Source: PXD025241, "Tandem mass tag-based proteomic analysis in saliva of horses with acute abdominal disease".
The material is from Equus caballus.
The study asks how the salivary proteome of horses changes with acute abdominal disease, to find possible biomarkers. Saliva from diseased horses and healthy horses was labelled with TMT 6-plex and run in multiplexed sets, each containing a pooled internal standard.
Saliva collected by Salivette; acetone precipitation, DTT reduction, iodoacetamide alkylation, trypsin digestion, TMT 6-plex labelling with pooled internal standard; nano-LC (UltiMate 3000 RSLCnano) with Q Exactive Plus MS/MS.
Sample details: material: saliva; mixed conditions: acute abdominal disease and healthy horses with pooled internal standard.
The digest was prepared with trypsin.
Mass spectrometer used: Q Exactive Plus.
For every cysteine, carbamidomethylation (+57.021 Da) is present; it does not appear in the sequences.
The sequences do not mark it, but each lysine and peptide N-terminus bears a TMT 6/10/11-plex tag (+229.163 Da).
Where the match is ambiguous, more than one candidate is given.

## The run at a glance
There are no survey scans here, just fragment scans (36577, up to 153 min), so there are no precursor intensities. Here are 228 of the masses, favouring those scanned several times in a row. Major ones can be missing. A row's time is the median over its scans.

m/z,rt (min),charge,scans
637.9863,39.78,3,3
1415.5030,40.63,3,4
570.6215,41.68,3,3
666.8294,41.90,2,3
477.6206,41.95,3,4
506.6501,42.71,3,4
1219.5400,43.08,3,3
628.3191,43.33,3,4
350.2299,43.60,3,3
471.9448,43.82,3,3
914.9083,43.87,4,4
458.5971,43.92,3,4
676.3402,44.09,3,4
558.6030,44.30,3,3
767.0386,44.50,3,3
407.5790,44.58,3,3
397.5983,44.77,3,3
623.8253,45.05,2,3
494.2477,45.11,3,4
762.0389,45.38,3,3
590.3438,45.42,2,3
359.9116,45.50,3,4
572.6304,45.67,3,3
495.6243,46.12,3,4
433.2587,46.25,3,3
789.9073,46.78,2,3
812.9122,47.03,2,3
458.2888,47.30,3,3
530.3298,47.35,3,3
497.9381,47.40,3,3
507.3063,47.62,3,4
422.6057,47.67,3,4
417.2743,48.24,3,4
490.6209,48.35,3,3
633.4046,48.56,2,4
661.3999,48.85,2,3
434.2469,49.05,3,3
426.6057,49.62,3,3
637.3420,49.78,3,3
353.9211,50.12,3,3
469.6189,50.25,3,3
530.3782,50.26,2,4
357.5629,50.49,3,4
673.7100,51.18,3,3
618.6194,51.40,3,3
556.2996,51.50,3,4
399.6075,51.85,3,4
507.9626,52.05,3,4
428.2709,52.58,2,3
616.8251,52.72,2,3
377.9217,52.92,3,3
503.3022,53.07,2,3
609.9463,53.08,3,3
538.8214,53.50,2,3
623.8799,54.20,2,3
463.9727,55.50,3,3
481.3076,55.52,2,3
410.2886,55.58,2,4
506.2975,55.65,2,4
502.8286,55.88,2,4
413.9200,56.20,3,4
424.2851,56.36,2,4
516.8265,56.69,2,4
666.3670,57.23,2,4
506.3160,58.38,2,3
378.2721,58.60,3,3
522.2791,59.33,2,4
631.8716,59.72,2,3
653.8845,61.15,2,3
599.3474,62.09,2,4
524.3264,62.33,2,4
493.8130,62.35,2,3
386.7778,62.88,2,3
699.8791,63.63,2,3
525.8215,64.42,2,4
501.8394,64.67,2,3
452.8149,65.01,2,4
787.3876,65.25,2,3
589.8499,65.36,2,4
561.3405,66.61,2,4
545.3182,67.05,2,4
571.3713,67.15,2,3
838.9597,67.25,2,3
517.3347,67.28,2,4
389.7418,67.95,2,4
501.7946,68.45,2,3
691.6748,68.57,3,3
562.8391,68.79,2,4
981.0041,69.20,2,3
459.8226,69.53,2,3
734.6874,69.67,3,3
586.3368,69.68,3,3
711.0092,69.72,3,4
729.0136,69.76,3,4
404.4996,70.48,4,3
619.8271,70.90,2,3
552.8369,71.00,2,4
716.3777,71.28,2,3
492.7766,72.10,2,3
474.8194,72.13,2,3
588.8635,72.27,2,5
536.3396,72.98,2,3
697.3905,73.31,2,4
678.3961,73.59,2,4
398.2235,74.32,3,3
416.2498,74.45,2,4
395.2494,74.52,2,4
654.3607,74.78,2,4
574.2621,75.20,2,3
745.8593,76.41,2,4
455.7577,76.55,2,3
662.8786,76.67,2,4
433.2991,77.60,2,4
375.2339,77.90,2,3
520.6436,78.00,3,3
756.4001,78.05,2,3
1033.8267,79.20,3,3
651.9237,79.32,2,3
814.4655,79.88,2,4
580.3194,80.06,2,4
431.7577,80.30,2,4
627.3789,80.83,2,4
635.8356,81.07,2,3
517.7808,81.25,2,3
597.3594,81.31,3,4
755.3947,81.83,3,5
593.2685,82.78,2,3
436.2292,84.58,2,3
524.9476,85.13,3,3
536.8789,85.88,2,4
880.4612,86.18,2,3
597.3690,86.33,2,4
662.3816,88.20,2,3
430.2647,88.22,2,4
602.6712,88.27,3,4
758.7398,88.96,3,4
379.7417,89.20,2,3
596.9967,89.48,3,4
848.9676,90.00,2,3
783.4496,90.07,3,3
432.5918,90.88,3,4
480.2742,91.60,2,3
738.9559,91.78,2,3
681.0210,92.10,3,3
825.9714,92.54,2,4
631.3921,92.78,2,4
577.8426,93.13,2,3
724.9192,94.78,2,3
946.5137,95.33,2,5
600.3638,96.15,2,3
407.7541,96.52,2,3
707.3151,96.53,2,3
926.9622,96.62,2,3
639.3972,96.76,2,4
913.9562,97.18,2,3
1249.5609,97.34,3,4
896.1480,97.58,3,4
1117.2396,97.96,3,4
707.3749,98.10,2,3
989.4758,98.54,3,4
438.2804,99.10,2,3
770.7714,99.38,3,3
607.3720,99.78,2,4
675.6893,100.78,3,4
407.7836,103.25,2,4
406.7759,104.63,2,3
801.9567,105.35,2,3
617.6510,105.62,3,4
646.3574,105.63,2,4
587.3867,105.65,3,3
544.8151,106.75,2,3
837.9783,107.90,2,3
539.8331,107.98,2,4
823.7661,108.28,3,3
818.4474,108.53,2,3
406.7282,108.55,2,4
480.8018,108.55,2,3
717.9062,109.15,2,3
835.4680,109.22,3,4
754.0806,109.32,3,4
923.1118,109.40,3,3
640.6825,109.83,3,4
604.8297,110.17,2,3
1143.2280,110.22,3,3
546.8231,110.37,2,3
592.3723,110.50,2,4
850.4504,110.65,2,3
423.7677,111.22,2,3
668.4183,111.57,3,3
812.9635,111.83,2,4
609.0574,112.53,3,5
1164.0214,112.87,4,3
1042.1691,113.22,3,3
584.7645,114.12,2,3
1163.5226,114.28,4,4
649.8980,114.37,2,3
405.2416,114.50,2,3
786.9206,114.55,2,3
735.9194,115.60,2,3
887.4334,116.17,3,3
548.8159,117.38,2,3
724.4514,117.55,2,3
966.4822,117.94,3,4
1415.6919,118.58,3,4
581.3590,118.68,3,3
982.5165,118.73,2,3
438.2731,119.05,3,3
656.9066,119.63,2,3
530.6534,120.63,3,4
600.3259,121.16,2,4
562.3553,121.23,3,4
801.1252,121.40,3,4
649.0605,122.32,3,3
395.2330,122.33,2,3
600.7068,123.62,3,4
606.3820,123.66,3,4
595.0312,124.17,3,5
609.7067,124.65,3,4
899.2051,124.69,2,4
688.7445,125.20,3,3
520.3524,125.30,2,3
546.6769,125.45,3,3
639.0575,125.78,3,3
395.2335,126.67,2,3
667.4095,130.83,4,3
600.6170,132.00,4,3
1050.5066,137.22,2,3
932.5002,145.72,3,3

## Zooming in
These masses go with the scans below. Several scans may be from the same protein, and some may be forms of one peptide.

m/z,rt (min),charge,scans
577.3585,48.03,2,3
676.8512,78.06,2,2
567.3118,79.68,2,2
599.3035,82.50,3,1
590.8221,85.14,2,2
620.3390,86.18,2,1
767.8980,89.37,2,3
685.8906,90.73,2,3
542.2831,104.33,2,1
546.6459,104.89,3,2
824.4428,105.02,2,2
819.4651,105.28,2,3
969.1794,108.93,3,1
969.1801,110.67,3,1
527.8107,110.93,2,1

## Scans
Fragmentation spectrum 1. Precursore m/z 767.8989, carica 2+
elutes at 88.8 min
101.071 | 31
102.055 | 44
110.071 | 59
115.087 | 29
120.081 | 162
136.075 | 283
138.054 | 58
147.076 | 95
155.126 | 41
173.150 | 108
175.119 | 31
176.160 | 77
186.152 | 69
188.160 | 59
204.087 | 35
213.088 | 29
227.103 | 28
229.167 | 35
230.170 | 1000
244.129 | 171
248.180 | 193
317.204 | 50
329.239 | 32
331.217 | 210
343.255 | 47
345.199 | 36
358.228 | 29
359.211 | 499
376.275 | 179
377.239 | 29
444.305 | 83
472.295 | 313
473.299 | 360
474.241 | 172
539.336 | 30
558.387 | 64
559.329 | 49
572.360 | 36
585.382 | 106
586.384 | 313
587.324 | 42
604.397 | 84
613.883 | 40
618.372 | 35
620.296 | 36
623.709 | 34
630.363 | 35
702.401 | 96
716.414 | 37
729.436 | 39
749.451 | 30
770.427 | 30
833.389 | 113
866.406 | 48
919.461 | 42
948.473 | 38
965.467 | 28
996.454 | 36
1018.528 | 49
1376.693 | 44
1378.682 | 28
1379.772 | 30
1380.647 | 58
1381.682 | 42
Matched peaks: Imm-E (102.055), Imm-Y (136.075), cleaved tag (230.170), a1 (331.217), b1 (359.211), y1 (376.275), b2 (474.241), y2 (539.336), a3 (559.329), b3 (587.324), y3 (702.401), b5 (833.389), y5 (948.473), b6 (996.454)
Assignment: EDIMDYYK (almost certain, 99%)
Protein: Zinc-alpha-2-glycoprotein (AZGP1, A0A3Q2I8Y6)

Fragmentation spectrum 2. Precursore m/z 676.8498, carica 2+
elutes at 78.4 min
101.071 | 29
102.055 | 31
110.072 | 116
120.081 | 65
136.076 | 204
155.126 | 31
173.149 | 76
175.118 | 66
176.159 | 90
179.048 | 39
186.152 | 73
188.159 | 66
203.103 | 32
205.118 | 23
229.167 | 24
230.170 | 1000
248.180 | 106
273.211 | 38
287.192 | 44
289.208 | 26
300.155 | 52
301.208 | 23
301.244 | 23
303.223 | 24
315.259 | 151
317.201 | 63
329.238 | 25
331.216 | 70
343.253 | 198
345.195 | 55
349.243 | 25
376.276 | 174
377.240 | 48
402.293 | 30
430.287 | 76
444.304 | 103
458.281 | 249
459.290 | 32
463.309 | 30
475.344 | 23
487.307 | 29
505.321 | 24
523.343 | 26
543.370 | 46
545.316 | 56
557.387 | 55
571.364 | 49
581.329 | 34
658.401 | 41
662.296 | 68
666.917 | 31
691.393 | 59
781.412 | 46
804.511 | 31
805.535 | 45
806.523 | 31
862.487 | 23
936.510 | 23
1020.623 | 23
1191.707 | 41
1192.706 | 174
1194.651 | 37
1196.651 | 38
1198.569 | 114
Matched peaks: Imm-E (102.055), cleaved tag (230.170), b1 (287.192), y1 (376.276), y2-H2O (487.307), y2 (505.321), b4 (662.296), y3 (691.393)
Assignment: GMEDWEK (less likely, 25%)
Protein: Zinc-alpha-2-glycoprotein (AZGP1, A0A3Q2I8Y6), if the peptide is right

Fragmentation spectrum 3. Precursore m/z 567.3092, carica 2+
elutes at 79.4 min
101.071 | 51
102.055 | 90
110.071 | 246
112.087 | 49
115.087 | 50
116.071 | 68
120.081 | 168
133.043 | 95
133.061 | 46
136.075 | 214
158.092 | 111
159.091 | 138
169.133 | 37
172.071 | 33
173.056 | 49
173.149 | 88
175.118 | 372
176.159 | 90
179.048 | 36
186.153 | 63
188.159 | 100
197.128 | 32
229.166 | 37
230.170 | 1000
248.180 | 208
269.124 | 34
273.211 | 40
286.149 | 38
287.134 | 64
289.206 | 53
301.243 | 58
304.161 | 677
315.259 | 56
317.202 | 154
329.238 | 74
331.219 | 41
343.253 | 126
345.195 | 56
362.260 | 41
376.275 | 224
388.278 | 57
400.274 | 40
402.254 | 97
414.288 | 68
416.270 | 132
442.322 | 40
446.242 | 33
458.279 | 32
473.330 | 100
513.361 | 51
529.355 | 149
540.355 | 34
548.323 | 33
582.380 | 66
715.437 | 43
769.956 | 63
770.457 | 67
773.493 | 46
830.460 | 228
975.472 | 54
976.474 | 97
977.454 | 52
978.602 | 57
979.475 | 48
Matched peaks: Imm-E (102.055), Imm-R-NH3 (112.087), y1-NH3 (158.092), Imm-W (159.091), y1 (175.118), cleaved tag (230.170), y2-H2O (286.149), y2-NH3 (287.134), a1 (289.206), y2 (304.161), b1 (317.202), a2 (388.278), b2 (416.270), b3 (529.355), b4 (715.437), b5 (830.460)
Assignment: SVLWDER (almost certain, 99%)
Protein: Zinc-alpha-2-glycoprotein (AZGP1, A0A3Q2I8Y6)

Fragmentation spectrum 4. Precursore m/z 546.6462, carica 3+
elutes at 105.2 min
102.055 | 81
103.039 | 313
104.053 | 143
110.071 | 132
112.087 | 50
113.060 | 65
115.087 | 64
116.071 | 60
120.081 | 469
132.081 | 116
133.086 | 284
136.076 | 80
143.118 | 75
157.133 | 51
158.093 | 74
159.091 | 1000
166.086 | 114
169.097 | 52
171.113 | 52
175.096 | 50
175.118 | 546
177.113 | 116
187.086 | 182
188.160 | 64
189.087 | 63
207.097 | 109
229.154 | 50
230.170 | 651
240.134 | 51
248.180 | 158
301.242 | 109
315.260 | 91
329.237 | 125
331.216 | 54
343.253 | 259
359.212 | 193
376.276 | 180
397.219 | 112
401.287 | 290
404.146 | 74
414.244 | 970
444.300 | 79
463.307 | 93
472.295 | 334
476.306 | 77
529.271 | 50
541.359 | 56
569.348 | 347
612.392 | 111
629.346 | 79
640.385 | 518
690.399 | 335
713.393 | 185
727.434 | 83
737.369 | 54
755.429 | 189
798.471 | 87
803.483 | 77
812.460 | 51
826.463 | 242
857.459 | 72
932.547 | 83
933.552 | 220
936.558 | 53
Matched peaks: Imm-E (102.055), Imm-R-NH3 (112.087), VA-CO internal (143.118), y1-NH3 (158.093), Imm-W (159.091), PA internal (169.097), VA internal (171.113), y1 (175.118), cleaved tag (230.170), PAA internal (240.134), a1 (331.216), b1 (359.212), y4-NH3 (397.219), y4 (414.244), a2 (444.300), b2 (472.295), y5 (529.271), a3 (541.359), b3 (569.348), a4 (612.392), b4 (640.385), y7 (713.393), a5 (798.471), y8 (812.460), b5 (826.463)
Assignment: EIPAWVALDPAAR (almost certain, 99%)
Protein: Zinc-alpha-2-glycoprotein (AZGP1, A0A3Q2I8Y6)

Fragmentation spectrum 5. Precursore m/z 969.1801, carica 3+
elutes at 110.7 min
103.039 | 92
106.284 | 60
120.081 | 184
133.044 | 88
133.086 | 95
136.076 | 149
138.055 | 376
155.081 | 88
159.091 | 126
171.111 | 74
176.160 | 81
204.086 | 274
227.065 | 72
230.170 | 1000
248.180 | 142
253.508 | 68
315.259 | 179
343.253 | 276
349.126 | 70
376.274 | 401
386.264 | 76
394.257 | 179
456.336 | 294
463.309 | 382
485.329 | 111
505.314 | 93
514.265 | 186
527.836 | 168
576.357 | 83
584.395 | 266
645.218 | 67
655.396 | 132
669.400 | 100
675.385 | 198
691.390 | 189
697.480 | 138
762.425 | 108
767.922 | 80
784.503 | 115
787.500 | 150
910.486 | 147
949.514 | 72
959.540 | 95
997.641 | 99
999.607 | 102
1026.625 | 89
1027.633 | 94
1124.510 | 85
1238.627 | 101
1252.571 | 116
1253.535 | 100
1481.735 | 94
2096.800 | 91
Matched peaks: Imm-W (159.091), cleaved tag (230.170), y1 (376.274), b3 2+ (394.257), y2 (505.314), b6 2+ (527.836), b7 2+ (576.357), b8 2+ (669.400), y3 (691.390), b3 (787.500), b5 (997.641), y8 (1252.571)
Assignment: KAEPLGPWSQVEGMEDWEK picked at isotope +2 (almost certain, 99%)
Protein: Zinc-alpha-2-glycoprotein (AZGP1, A0A3Q2I8Y6)

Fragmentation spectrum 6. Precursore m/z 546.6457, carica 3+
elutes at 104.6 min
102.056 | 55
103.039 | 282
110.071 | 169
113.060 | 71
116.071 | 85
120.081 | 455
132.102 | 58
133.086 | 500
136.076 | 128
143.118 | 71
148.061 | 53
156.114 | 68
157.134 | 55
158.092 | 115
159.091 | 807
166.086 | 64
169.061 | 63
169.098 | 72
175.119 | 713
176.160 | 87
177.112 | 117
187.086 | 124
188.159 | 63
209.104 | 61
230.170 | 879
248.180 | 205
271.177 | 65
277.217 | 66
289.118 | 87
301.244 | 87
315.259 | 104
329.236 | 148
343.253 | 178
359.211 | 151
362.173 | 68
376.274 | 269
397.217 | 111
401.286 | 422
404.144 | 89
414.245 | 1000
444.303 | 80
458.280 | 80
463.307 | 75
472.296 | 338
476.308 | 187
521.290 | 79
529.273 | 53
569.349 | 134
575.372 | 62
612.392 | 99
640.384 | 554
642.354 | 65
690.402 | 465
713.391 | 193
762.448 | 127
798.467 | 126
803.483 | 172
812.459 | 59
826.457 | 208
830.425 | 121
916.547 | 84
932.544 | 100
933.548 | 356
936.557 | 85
The same precursor as scan 4. The peaks in common include that scan's b3, b4, b5, y1, y4, y5, y7 and y8.
Matched peaks: Imm-E (102.056), y1-NH3 (158.092), Imm-W (159.091), y1 (175.119), cleaved tag (230.170), b1 (359.211), y4-NH3 (397.217), y4 (414.245), a2 (444.303), b2 (472.296), y5 (529.273), b3 (569.349), a4 (612.392), b4 (640.384), y6 (642.354), y7 (713.391), a5 (798.467), y8 (812.459), b5 (826.457)
Assignment: EIPAWVALDPAAR (almost certain, 99%)
Protein: Zinc-alpha-2-glycoprotein (AZGP1, A0A3Q2I8Y6)

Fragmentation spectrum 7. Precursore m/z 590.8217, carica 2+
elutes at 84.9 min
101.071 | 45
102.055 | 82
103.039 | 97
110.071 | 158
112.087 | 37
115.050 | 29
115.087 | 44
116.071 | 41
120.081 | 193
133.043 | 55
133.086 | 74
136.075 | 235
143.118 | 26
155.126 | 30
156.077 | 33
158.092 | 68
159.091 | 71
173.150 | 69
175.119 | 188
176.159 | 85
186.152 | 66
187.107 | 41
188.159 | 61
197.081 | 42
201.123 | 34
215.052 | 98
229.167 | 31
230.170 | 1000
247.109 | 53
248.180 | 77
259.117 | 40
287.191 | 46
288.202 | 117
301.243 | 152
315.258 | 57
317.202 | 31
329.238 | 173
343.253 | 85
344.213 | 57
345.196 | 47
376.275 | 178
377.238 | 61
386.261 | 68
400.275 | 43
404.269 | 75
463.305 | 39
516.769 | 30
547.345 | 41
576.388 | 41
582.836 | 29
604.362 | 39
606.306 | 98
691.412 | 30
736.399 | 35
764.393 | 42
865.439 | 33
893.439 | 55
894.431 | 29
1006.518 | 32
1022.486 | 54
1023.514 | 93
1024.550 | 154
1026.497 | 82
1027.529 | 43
Matched peaks: Imm-E (102.055), Imm-R-NH3 (112.087), Imm-F (120.081), Imm-C(cam) (133.043), y1-NH3 (158.092), y1 (175.119), cleaved tag (230.170), b1 (287.191), y2 (288.202), b2 (400.275), b3 (547.345), b4 (604.362), a5 (736.399), b5 (764.393), a6 (865.439), b6 (893.439), b7 (1006.518)
Assignment: GLFGCELR (almost certain, 99%)
Protein: Zinc-alpha-2-glycoprotein (AZGP1, A0A3Q2I8Y6)

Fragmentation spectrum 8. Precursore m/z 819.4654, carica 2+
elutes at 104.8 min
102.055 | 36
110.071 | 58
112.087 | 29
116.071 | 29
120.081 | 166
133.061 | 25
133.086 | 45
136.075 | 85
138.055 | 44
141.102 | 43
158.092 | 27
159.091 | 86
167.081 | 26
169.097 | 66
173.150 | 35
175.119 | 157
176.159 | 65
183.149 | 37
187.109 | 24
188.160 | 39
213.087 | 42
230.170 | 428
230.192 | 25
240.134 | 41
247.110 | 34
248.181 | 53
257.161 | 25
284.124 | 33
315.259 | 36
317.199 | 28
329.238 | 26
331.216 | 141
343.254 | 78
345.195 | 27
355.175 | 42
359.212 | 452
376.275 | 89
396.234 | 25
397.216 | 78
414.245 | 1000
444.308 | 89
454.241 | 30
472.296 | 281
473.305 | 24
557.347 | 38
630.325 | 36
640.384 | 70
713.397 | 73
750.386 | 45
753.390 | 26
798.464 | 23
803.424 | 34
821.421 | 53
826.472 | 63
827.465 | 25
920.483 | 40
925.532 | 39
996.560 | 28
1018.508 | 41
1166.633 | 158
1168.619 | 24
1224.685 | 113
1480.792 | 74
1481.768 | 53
Same neutral mass as scan 4, at another charge and at about the same time. The peaks in common include scan 4's b1, b2, b4, b5, y1, y4 and y7.
Matched peaks: Imm-E (102.055), Imm-R-NH3 (112.087), PA-CO internal (141.102), y1-NH3 (158.092), Imm-W (159.091), PA internal (169.097), y1 (175.119), DP internal (213.087), cleaved tag (230.170), PAA internal (240.134), DPA internal (284.124), y3 (317.199), a1 (331.216), PAW internal (355.175), b1 (359.212), y4-H2O (396.234), y4-NH3 (397.216), y4 (414.245), a2 (444.308), PAWV internal (454.241), b2 (472.296), b4 (640.384), y7 (713.397), a5 (798.464), b5 (826.472), b6 (925.532), b7 (996.560), y11 (1166.633), b9 (1224.685)
Assignment: EIPAWVALDPAAR (almost certain, 99%)
Protein: Zinc-alpha-2-glycoprotein (AZGP1, A0A3Q2I8Y6)

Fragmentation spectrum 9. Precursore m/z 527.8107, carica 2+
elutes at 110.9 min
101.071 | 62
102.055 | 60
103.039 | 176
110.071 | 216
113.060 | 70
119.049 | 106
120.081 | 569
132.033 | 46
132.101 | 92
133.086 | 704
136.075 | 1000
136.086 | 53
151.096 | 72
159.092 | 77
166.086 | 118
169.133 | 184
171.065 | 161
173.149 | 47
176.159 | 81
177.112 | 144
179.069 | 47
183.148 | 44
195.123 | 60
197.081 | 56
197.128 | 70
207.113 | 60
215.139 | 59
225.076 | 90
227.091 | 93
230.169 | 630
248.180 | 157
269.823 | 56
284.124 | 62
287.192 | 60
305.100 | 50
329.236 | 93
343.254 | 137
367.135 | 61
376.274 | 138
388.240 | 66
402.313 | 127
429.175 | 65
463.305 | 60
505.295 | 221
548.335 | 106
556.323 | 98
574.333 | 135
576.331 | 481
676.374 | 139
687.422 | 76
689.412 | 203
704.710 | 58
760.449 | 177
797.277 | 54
Matched peaks: Imm-Q (101.071), Imm-F (120.081), y1 (132.101), Imm-Y (136.075), cleaved tag (230.169), b2 (505.295), a3 (548.335), b3 (576.331), b4 (689.412), b5 (760.449)
Assignment: FQAIAYL (highly likely, 95%)
Protein: Zinc-alpha-2-glycoprotein (AZGP1, A0A3Q2I8Y6)

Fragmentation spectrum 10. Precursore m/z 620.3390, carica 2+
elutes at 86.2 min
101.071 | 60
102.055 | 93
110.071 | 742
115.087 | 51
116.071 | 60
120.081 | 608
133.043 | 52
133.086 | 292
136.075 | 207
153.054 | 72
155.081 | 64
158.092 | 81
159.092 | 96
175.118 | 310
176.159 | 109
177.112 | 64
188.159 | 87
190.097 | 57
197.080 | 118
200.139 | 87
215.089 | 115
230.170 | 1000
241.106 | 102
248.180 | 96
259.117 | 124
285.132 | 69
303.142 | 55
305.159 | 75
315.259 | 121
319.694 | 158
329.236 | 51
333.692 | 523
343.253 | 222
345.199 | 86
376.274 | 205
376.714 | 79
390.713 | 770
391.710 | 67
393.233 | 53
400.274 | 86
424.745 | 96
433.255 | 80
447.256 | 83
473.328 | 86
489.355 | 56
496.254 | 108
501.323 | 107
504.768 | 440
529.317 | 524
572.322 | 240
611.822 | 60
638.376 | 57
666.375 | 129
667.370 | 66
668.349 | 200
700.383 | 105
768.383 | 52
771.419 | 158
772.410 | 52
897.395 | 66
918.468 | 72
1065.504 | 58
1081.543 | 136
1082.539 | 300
Matched peaks: Imm-Q (101.071), Imm-F (120.081), y1-NH3 (158.092), y1 (175.118), cleaved tag (230.170), y2-NH3 (305.159), a1 (315.259), b1 (343.253), b3 (572.322), p-NH3 2+ (611.822), y5 (668.349), b4 (700.383), b5 (771.419)
Assignment: LNDQAFFR (almost certain, 98%)
Protein: Zinc-alpha-2-glycoprotein (AZGP1, A0A3Q2I8Y6)

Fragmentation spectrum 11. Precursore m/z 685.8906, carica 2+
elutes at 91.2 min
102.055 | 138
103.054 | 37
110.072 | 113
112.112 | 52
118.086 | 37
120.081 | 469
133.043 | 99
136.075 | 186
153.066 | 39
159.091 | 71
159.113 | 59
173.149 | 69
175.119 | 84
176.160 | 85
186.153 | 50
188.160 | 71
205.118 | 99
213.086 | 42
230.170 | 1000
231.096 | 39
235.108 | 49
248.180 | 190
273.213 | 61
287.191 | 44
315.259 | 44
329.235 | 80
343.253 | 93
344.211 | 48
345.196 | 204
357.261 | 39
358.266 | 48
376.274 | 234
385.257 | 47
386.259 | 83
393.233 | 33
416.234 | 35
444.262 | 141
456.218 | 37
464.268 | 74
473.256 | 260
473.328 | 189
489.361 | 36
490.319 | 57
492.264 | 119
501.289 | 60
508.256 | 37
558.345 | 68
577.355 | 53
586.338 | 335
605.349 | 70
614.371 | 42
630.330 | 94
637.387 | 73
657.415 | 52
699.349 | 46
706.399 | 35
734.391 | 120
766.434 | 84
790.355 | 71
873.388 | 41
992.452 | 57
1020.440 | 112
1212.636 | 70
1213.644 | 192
Matched peaks: Imm-E (102.055), Imm-F (120.081), cleaved tag (230.170), b1 (345.196), y1-H2O (358.266), y1 (376.274), a2 (464.268), y2 (490.319), b2 (492.264), a3 (577.355), b3 (605.349), y3 (637.387), a4 (706.399), b4 (734.391), y4 (766.434)
Assignment: DFIEFNK (almost certain, 98%)
Protein: Zinc-alpha-2-glycoprotein (AZGP1, A0A3Q2I8Y6)

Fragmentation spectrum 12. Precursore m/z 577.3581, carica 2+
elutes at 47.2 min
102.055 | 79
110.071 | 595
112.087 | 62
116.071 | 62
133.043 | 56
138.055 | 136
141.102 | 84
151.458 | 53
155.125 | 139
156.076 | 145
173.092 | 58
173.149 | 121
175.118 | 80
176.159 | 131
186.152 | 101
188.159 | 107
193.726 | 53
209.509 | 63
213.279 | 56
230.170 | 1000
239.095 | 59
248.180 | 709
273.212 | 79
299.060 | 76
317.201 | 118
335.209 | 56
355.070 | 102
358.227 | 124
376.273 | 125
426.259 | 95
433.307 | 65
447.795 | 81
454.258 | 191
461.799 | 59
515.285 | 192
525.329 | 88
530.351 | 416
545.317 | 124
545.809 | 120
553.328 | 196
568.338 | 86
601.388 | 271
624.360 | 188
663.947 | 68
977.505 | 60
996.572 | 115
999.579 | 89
Matched peaks: Imm-H (110.071), cleaved tag (230.170), b1 (317.201), y1 (376.273), a2 (426.259), b2 (454.258), a3 (525.329), y3 (530.351), b3 (553.328), y4 (601.388), b4 (624.360)
Assignment: SHVAPGK (highly likely, 95%)
Protein: Zinc-alpha-2-glycoprotein (AZGP1, A0A3Q2I8Y6)

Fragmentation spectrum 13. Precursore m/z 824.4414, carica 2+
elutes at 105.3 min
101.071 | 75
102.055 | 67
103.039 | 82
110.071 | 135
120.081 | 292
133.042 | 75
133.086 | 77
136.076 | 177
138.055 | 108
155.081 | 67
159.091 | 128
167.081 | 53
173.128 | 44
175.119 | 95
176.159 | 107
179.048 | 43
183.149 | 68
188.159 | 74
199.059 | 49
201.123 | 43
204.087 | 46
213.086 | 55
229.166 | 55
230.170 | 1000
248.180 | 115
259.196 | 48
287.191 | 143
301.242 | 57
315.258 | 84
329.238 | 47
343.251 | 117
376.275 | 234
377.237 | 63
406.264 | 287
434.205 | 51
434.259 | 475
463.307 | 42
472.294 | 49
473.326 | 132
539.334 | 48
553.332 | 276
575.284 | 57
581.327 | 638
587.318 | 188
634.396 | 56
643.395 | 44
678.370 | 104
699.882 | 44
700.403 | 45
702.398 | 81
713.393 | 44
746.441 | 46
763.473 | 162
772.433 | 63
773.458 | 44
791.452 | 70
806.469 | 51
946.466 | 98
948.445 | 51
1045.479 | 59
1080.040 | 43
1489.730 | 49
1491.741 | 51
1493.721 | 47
Compared with scan 1, the neutral mass is about 113.09 Da heavier. The peaks in common include that scan's y1, y2 and y3. Shifted by that mass: scan 1's b1 to 472.294 (b2 here), b2 to 587.318 (b3 here), b3 to 700.403 (b4 here), b5 to 946.466 (b6 here).
Matched peaks: Imm-E (102.055), Imm-Y (136.076), cleaved tag (230.170), a1 (315.258), b1 (343.251), y1 (376.275), b2 (472.294), y2 (539.334), b3 (587.318), b4 (700.403), y3 (702.398), b6 (946.466)
Assignment: LEDIMDYYK (highly likely, 90%)
Protein: Zinc-alpha-2-glycoprotein (AZGP1, A0A3Q2I8Y6)

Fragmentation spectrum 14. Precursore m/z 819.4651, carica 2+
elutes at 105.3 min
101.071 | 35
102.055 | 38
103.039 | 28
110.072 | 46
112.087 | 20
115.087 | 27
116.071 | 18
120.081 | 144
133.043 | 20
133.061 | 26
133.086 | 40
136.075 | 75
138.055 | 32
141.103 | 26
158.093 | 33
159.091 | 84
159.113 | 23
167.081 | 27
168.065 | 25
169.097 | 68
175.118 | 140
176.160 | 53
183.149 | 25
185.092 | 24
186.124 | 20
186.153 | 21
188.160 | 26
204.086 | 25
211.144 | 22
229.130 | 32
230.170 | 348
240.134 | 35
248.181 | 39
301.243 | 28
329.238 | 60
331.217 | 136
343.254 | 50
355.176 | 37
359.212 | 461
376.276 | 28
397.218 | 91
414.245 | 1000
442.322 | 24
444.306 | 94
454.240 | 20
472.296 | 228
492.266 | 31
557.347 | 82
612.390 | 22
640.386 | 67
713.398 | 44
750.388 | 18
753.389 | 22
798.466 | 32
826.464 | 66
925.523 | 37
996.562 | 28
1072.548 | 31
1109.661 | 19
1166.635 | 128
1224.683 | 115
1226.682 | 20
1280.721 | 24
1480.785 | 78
The same neutral mass as scan 6, in a different charge state. The peaks in common include that scan's b1, b2, b4, b5, y1, y4 and y7.
Matched peaks: Imm-E (102.055), Imm-R-NH3 (112.087), PA-CO internal (141.103), y1-NH3 (158.093), Imm-W (159.091), PA internal (169.097), y1 (175.118), IP-CO internal (183.149), IP internal (211.144), y2-NH3 (229.130), cleaved tag (230.170), PAA internal (240.134), a1 (331.217), PAW internal (355.176), b1 (359.212), y4-NH3 (397.218), y4 (414.245), a2 (444.306), b2 (472.296), a4 (612.390), b4 (640.386), y7 (713.398), a5 (798.466), b5 (826.464), b6 (925.523), b7 (996.562), b8 (1109.661), y11 (1166.635), b9 (1224.683)
Assignment: EIPAWVALDPAAR (almost certain, 99%)
Protein: Zinc-alpha-2-glycoprotein (AZGP1, A0A3Q2I8Y6)

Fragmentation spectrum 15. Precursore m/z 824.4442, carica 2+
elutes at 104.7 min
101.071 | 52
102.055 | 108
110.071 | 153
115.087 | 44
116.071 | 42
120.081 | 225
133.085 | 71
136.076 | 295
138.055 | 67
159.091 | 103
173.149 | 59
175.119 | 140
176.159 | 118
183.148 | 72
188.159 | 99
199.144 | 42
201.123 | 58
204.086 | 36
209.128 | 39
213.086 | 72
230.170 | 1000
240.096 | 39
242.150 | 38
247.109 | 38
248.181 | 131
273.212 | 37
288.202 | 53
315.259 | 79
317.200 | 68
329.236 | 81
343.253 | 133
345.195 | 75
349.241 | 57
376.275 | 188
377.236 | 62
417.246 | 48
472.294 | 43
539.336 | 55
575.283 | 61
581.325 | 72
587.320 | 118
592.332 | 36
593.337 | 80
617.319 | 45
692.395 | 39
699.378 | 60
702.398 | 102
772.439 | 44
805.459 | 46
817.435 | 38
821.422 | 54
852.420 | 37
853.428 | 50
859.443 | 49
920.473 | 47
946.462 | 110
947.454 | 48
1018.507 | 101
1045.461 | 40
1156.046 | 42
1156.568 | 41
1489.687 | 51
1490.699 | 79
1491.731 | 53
Same precursor as scan 13. Shared peaks include scan 13's b1, b2, b3, b6, y1, y2 and y3.
Matched peaks: Imm-E (102.055), Imm-Y (136.076), cleaved tag (230.170), a1 (315.259), b1 (343.253), y1 (376.275), b2 (472.294), y2 (539.336), b3 (587.320), y3 (702.398), y4 (817.435), b6 (946.462)
Assignment: LEDIMDYYK (highly likely, 90%)
Protein: Zinc-alpha-2-glycoprotein (AZGP1, A0A3Q2I8Y6)

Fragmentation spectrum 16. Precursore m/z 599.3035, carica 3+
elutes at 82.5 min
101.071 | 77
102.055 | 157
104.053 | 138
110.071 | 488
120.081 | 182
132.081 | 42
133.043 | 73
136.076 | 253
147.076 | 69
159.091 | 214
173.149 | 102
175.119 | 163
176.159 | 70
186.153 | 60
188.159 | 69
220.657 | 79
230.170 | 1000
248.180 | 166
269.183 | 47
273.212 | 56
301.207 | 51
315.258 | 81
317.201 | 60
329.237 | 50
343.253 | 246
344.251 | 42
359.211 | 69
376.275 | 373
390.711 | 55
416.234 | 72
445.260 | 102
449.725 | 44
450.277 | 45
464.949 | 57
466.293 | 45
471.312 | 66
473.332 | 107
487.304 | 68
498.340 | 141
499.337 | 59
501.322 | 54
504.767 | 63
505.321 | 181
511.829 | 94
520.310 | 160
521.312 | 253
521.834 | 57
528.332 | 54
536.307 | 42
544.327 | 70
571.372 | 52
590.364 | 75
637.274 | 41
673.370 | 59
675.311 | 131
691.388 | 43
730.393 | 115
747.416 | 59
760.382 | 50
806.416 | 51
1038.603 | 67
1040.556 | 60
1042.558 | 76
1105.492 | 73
Matched peaks: Imm-Q (101.071), Imm-E (102.055), Imm-M (104.053), Imm-W (159.091), cleaved tag (230.170), b1 (317.201), y1 (376.275), b2 (445.260), y2-H2O (487.304), y2 (505.321), b3 (544.327), b4 (673.370), y3 (691.388), b5 (730.393), y4 (806.416), b8 (1105.492)
Assignment: SQVEGMEDWEK (almost certain, 99%)
Protein: Zinc-alpha-2-glycoprotein (AZGP1, A0A3Q2I8Y6)

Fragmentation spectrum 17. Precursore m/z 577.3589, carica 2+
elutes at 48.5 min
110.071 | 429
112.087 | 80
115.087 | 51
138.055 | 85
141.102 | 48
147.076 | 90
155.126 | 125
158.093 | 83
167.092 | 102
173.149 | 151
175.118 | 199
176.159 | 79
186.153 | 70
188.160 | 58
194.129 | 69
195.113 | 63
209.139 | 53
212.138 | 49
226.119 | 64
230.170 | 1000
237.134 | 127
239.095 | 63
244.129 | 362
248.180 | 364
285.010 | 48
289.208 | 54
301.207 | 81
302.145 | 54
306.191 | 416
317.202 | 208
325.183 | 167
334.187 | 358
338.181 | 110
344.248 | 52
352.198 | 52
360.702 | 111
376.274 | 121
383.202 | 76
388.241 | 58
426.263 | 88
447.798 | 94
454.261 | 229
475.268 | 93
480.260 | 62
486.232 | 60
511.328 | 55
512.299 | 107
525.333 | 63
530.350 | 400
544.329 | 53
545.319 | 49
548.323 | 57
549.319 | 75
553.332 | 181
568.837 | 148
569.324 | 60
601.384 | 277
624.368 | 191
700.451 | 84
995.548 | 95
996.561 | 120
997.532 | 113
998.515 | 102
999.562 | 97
The same precursor as scan 12. Shared peaks include that scan's b1, b2, b3, b4, y1, y3 and y4.
Matched peaks: Imm-H (110.071), APG internal (226.119), cleaved tag (230.170), a1 (289.208), b1 (317.202), y1 (376.274), a2 (426.263), b2 (454.261), a3 (525.333), y3 (530.350), b3 (553.332), p-NH3 2+ (568.837), y4 (601.384), b4 (624.368), y5 (700.451)
Assignment: SHVAPGK (highly likely, 95%)
Protein: Zinc-alpha-2-glycoprotein (AZGP1, A0A3Q2I8Y6)

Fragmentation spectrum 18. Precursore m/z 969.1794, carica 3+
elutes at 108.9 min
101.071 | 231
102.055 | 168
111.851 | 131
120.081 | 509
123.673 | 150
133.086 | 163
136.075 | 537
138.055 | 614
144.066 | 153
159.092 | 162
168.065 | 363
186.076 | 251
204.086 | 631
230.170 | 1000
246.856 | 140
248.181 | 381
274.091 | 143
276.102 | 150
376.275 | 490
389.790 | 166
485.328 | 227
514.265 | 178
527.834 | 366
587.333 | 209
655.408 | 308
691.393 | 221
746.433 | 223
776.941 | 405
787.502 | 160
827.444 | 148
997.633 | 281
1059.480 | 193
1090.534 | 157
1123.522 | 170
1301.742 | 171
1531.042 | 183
Matched peaks: Imm-Q (101.071), Imm-E (102.055), Imm-W (159.092), cleaved tag (230.170), y1 (376.275), b6 2+ (527.834), y3 (691.393), b10 2+ (776.941), b3 (787.502), b5 (997.633), y7 (1123.522)
Assignment: KAEPLGPWSQVEGMEDWEK picked at isotope +2 (highly likely, 90%)
Protein: Zinc-alpha-2-glycoprotein (AZGP1, A0A3Q2I8Y6)

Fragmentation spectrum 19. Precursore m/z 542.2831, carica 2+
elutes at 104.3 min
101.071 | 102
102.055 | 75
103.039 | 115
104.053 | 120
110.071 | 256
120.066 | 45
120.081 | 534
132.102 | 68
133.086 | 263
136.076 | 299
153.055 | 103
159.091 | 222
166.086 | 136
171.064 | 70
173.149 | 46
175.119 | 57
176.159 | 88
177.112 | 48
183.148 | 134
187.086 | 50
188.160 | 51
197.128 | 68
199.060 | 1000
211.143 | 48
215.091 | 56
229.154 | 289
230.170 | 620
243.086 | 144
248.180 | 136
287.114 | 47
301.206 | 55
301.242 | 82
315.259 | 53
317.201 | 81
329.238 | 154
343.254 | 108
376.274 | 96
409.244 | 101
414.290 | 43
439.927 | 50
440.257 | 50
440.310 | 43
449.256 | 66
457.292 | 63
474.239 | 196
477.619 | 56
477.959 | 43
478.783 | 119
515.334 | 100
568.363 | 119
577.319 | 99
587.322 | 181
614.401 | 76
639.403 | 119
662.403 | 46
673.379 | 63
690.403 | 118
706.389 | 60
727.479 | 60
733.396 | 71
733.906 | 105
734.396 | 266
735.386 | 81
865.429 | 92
Matched peaks: y1-H2O (102.055), Imm-M (104.053), y1 (120.066), Imm-F (120.081), cleaved tag (230.170), b2 (474.239), b3 (587.322), b4 (734.396), b5 (865.429)
Assignment: EDIFMVT (about even, 55%)
Protein: Zinc-alpha-2-glycoprotein (AZGP1, A0A3Q2I8Y6), if the peptide is right

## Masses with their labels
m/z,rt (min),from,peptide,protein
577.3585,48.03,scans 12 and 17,SHVAPGK,AZGP1
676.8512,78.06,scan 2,GMEDWEK (only a guess),"AZGP1, if the peptide is right"
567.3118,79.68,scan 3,SVLWDER,AZGP1
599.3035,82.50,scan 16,SQVEGMEDWEK,AZGP1
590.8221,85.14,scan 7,GLFGCELR,AZGP1
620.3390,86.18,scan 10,LNDQAFFR,AZGP1
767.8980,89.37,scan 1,EDIMDYYK,AZGP1
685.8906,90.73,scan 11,DFIEFNK,AZGP1
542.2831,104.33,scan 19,EDIFMVT (uncertain),"AZGP1, if the peptide is right"
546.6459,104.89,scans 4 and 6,EIPAWVALDPAAR,AZGP1
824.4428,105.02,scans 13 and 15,LEDIMDYYK,AZGP1
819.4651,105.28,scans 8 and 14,EIPAWVALDPAAR,AZGP1
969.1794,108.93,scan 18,KAEPLGPWSQVEGMEDWEK picked at isotope +2,AZGP1
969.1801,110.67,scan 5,KAEPLGPWSQVEGMEDWEK picked at isotope +2,AZGP1
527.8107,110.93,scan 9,FQAIAYL,AZGP1

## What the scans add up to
- Scans 1, 3, 4, 5, 6, 7, 8, 9, 10, 11, 12, 13, 14, 15, 16, 17 and 18: 11 peptides of Zinc-alpha-2-glycoprotein (AZGP1, A0A3Q2I8Y6). These scans cover residues 72-85, 92-110, 126-134, 144-151, 168-187, 238-244 and 317-323 of its 337 residues. Scans 2 and 19 may belong here too.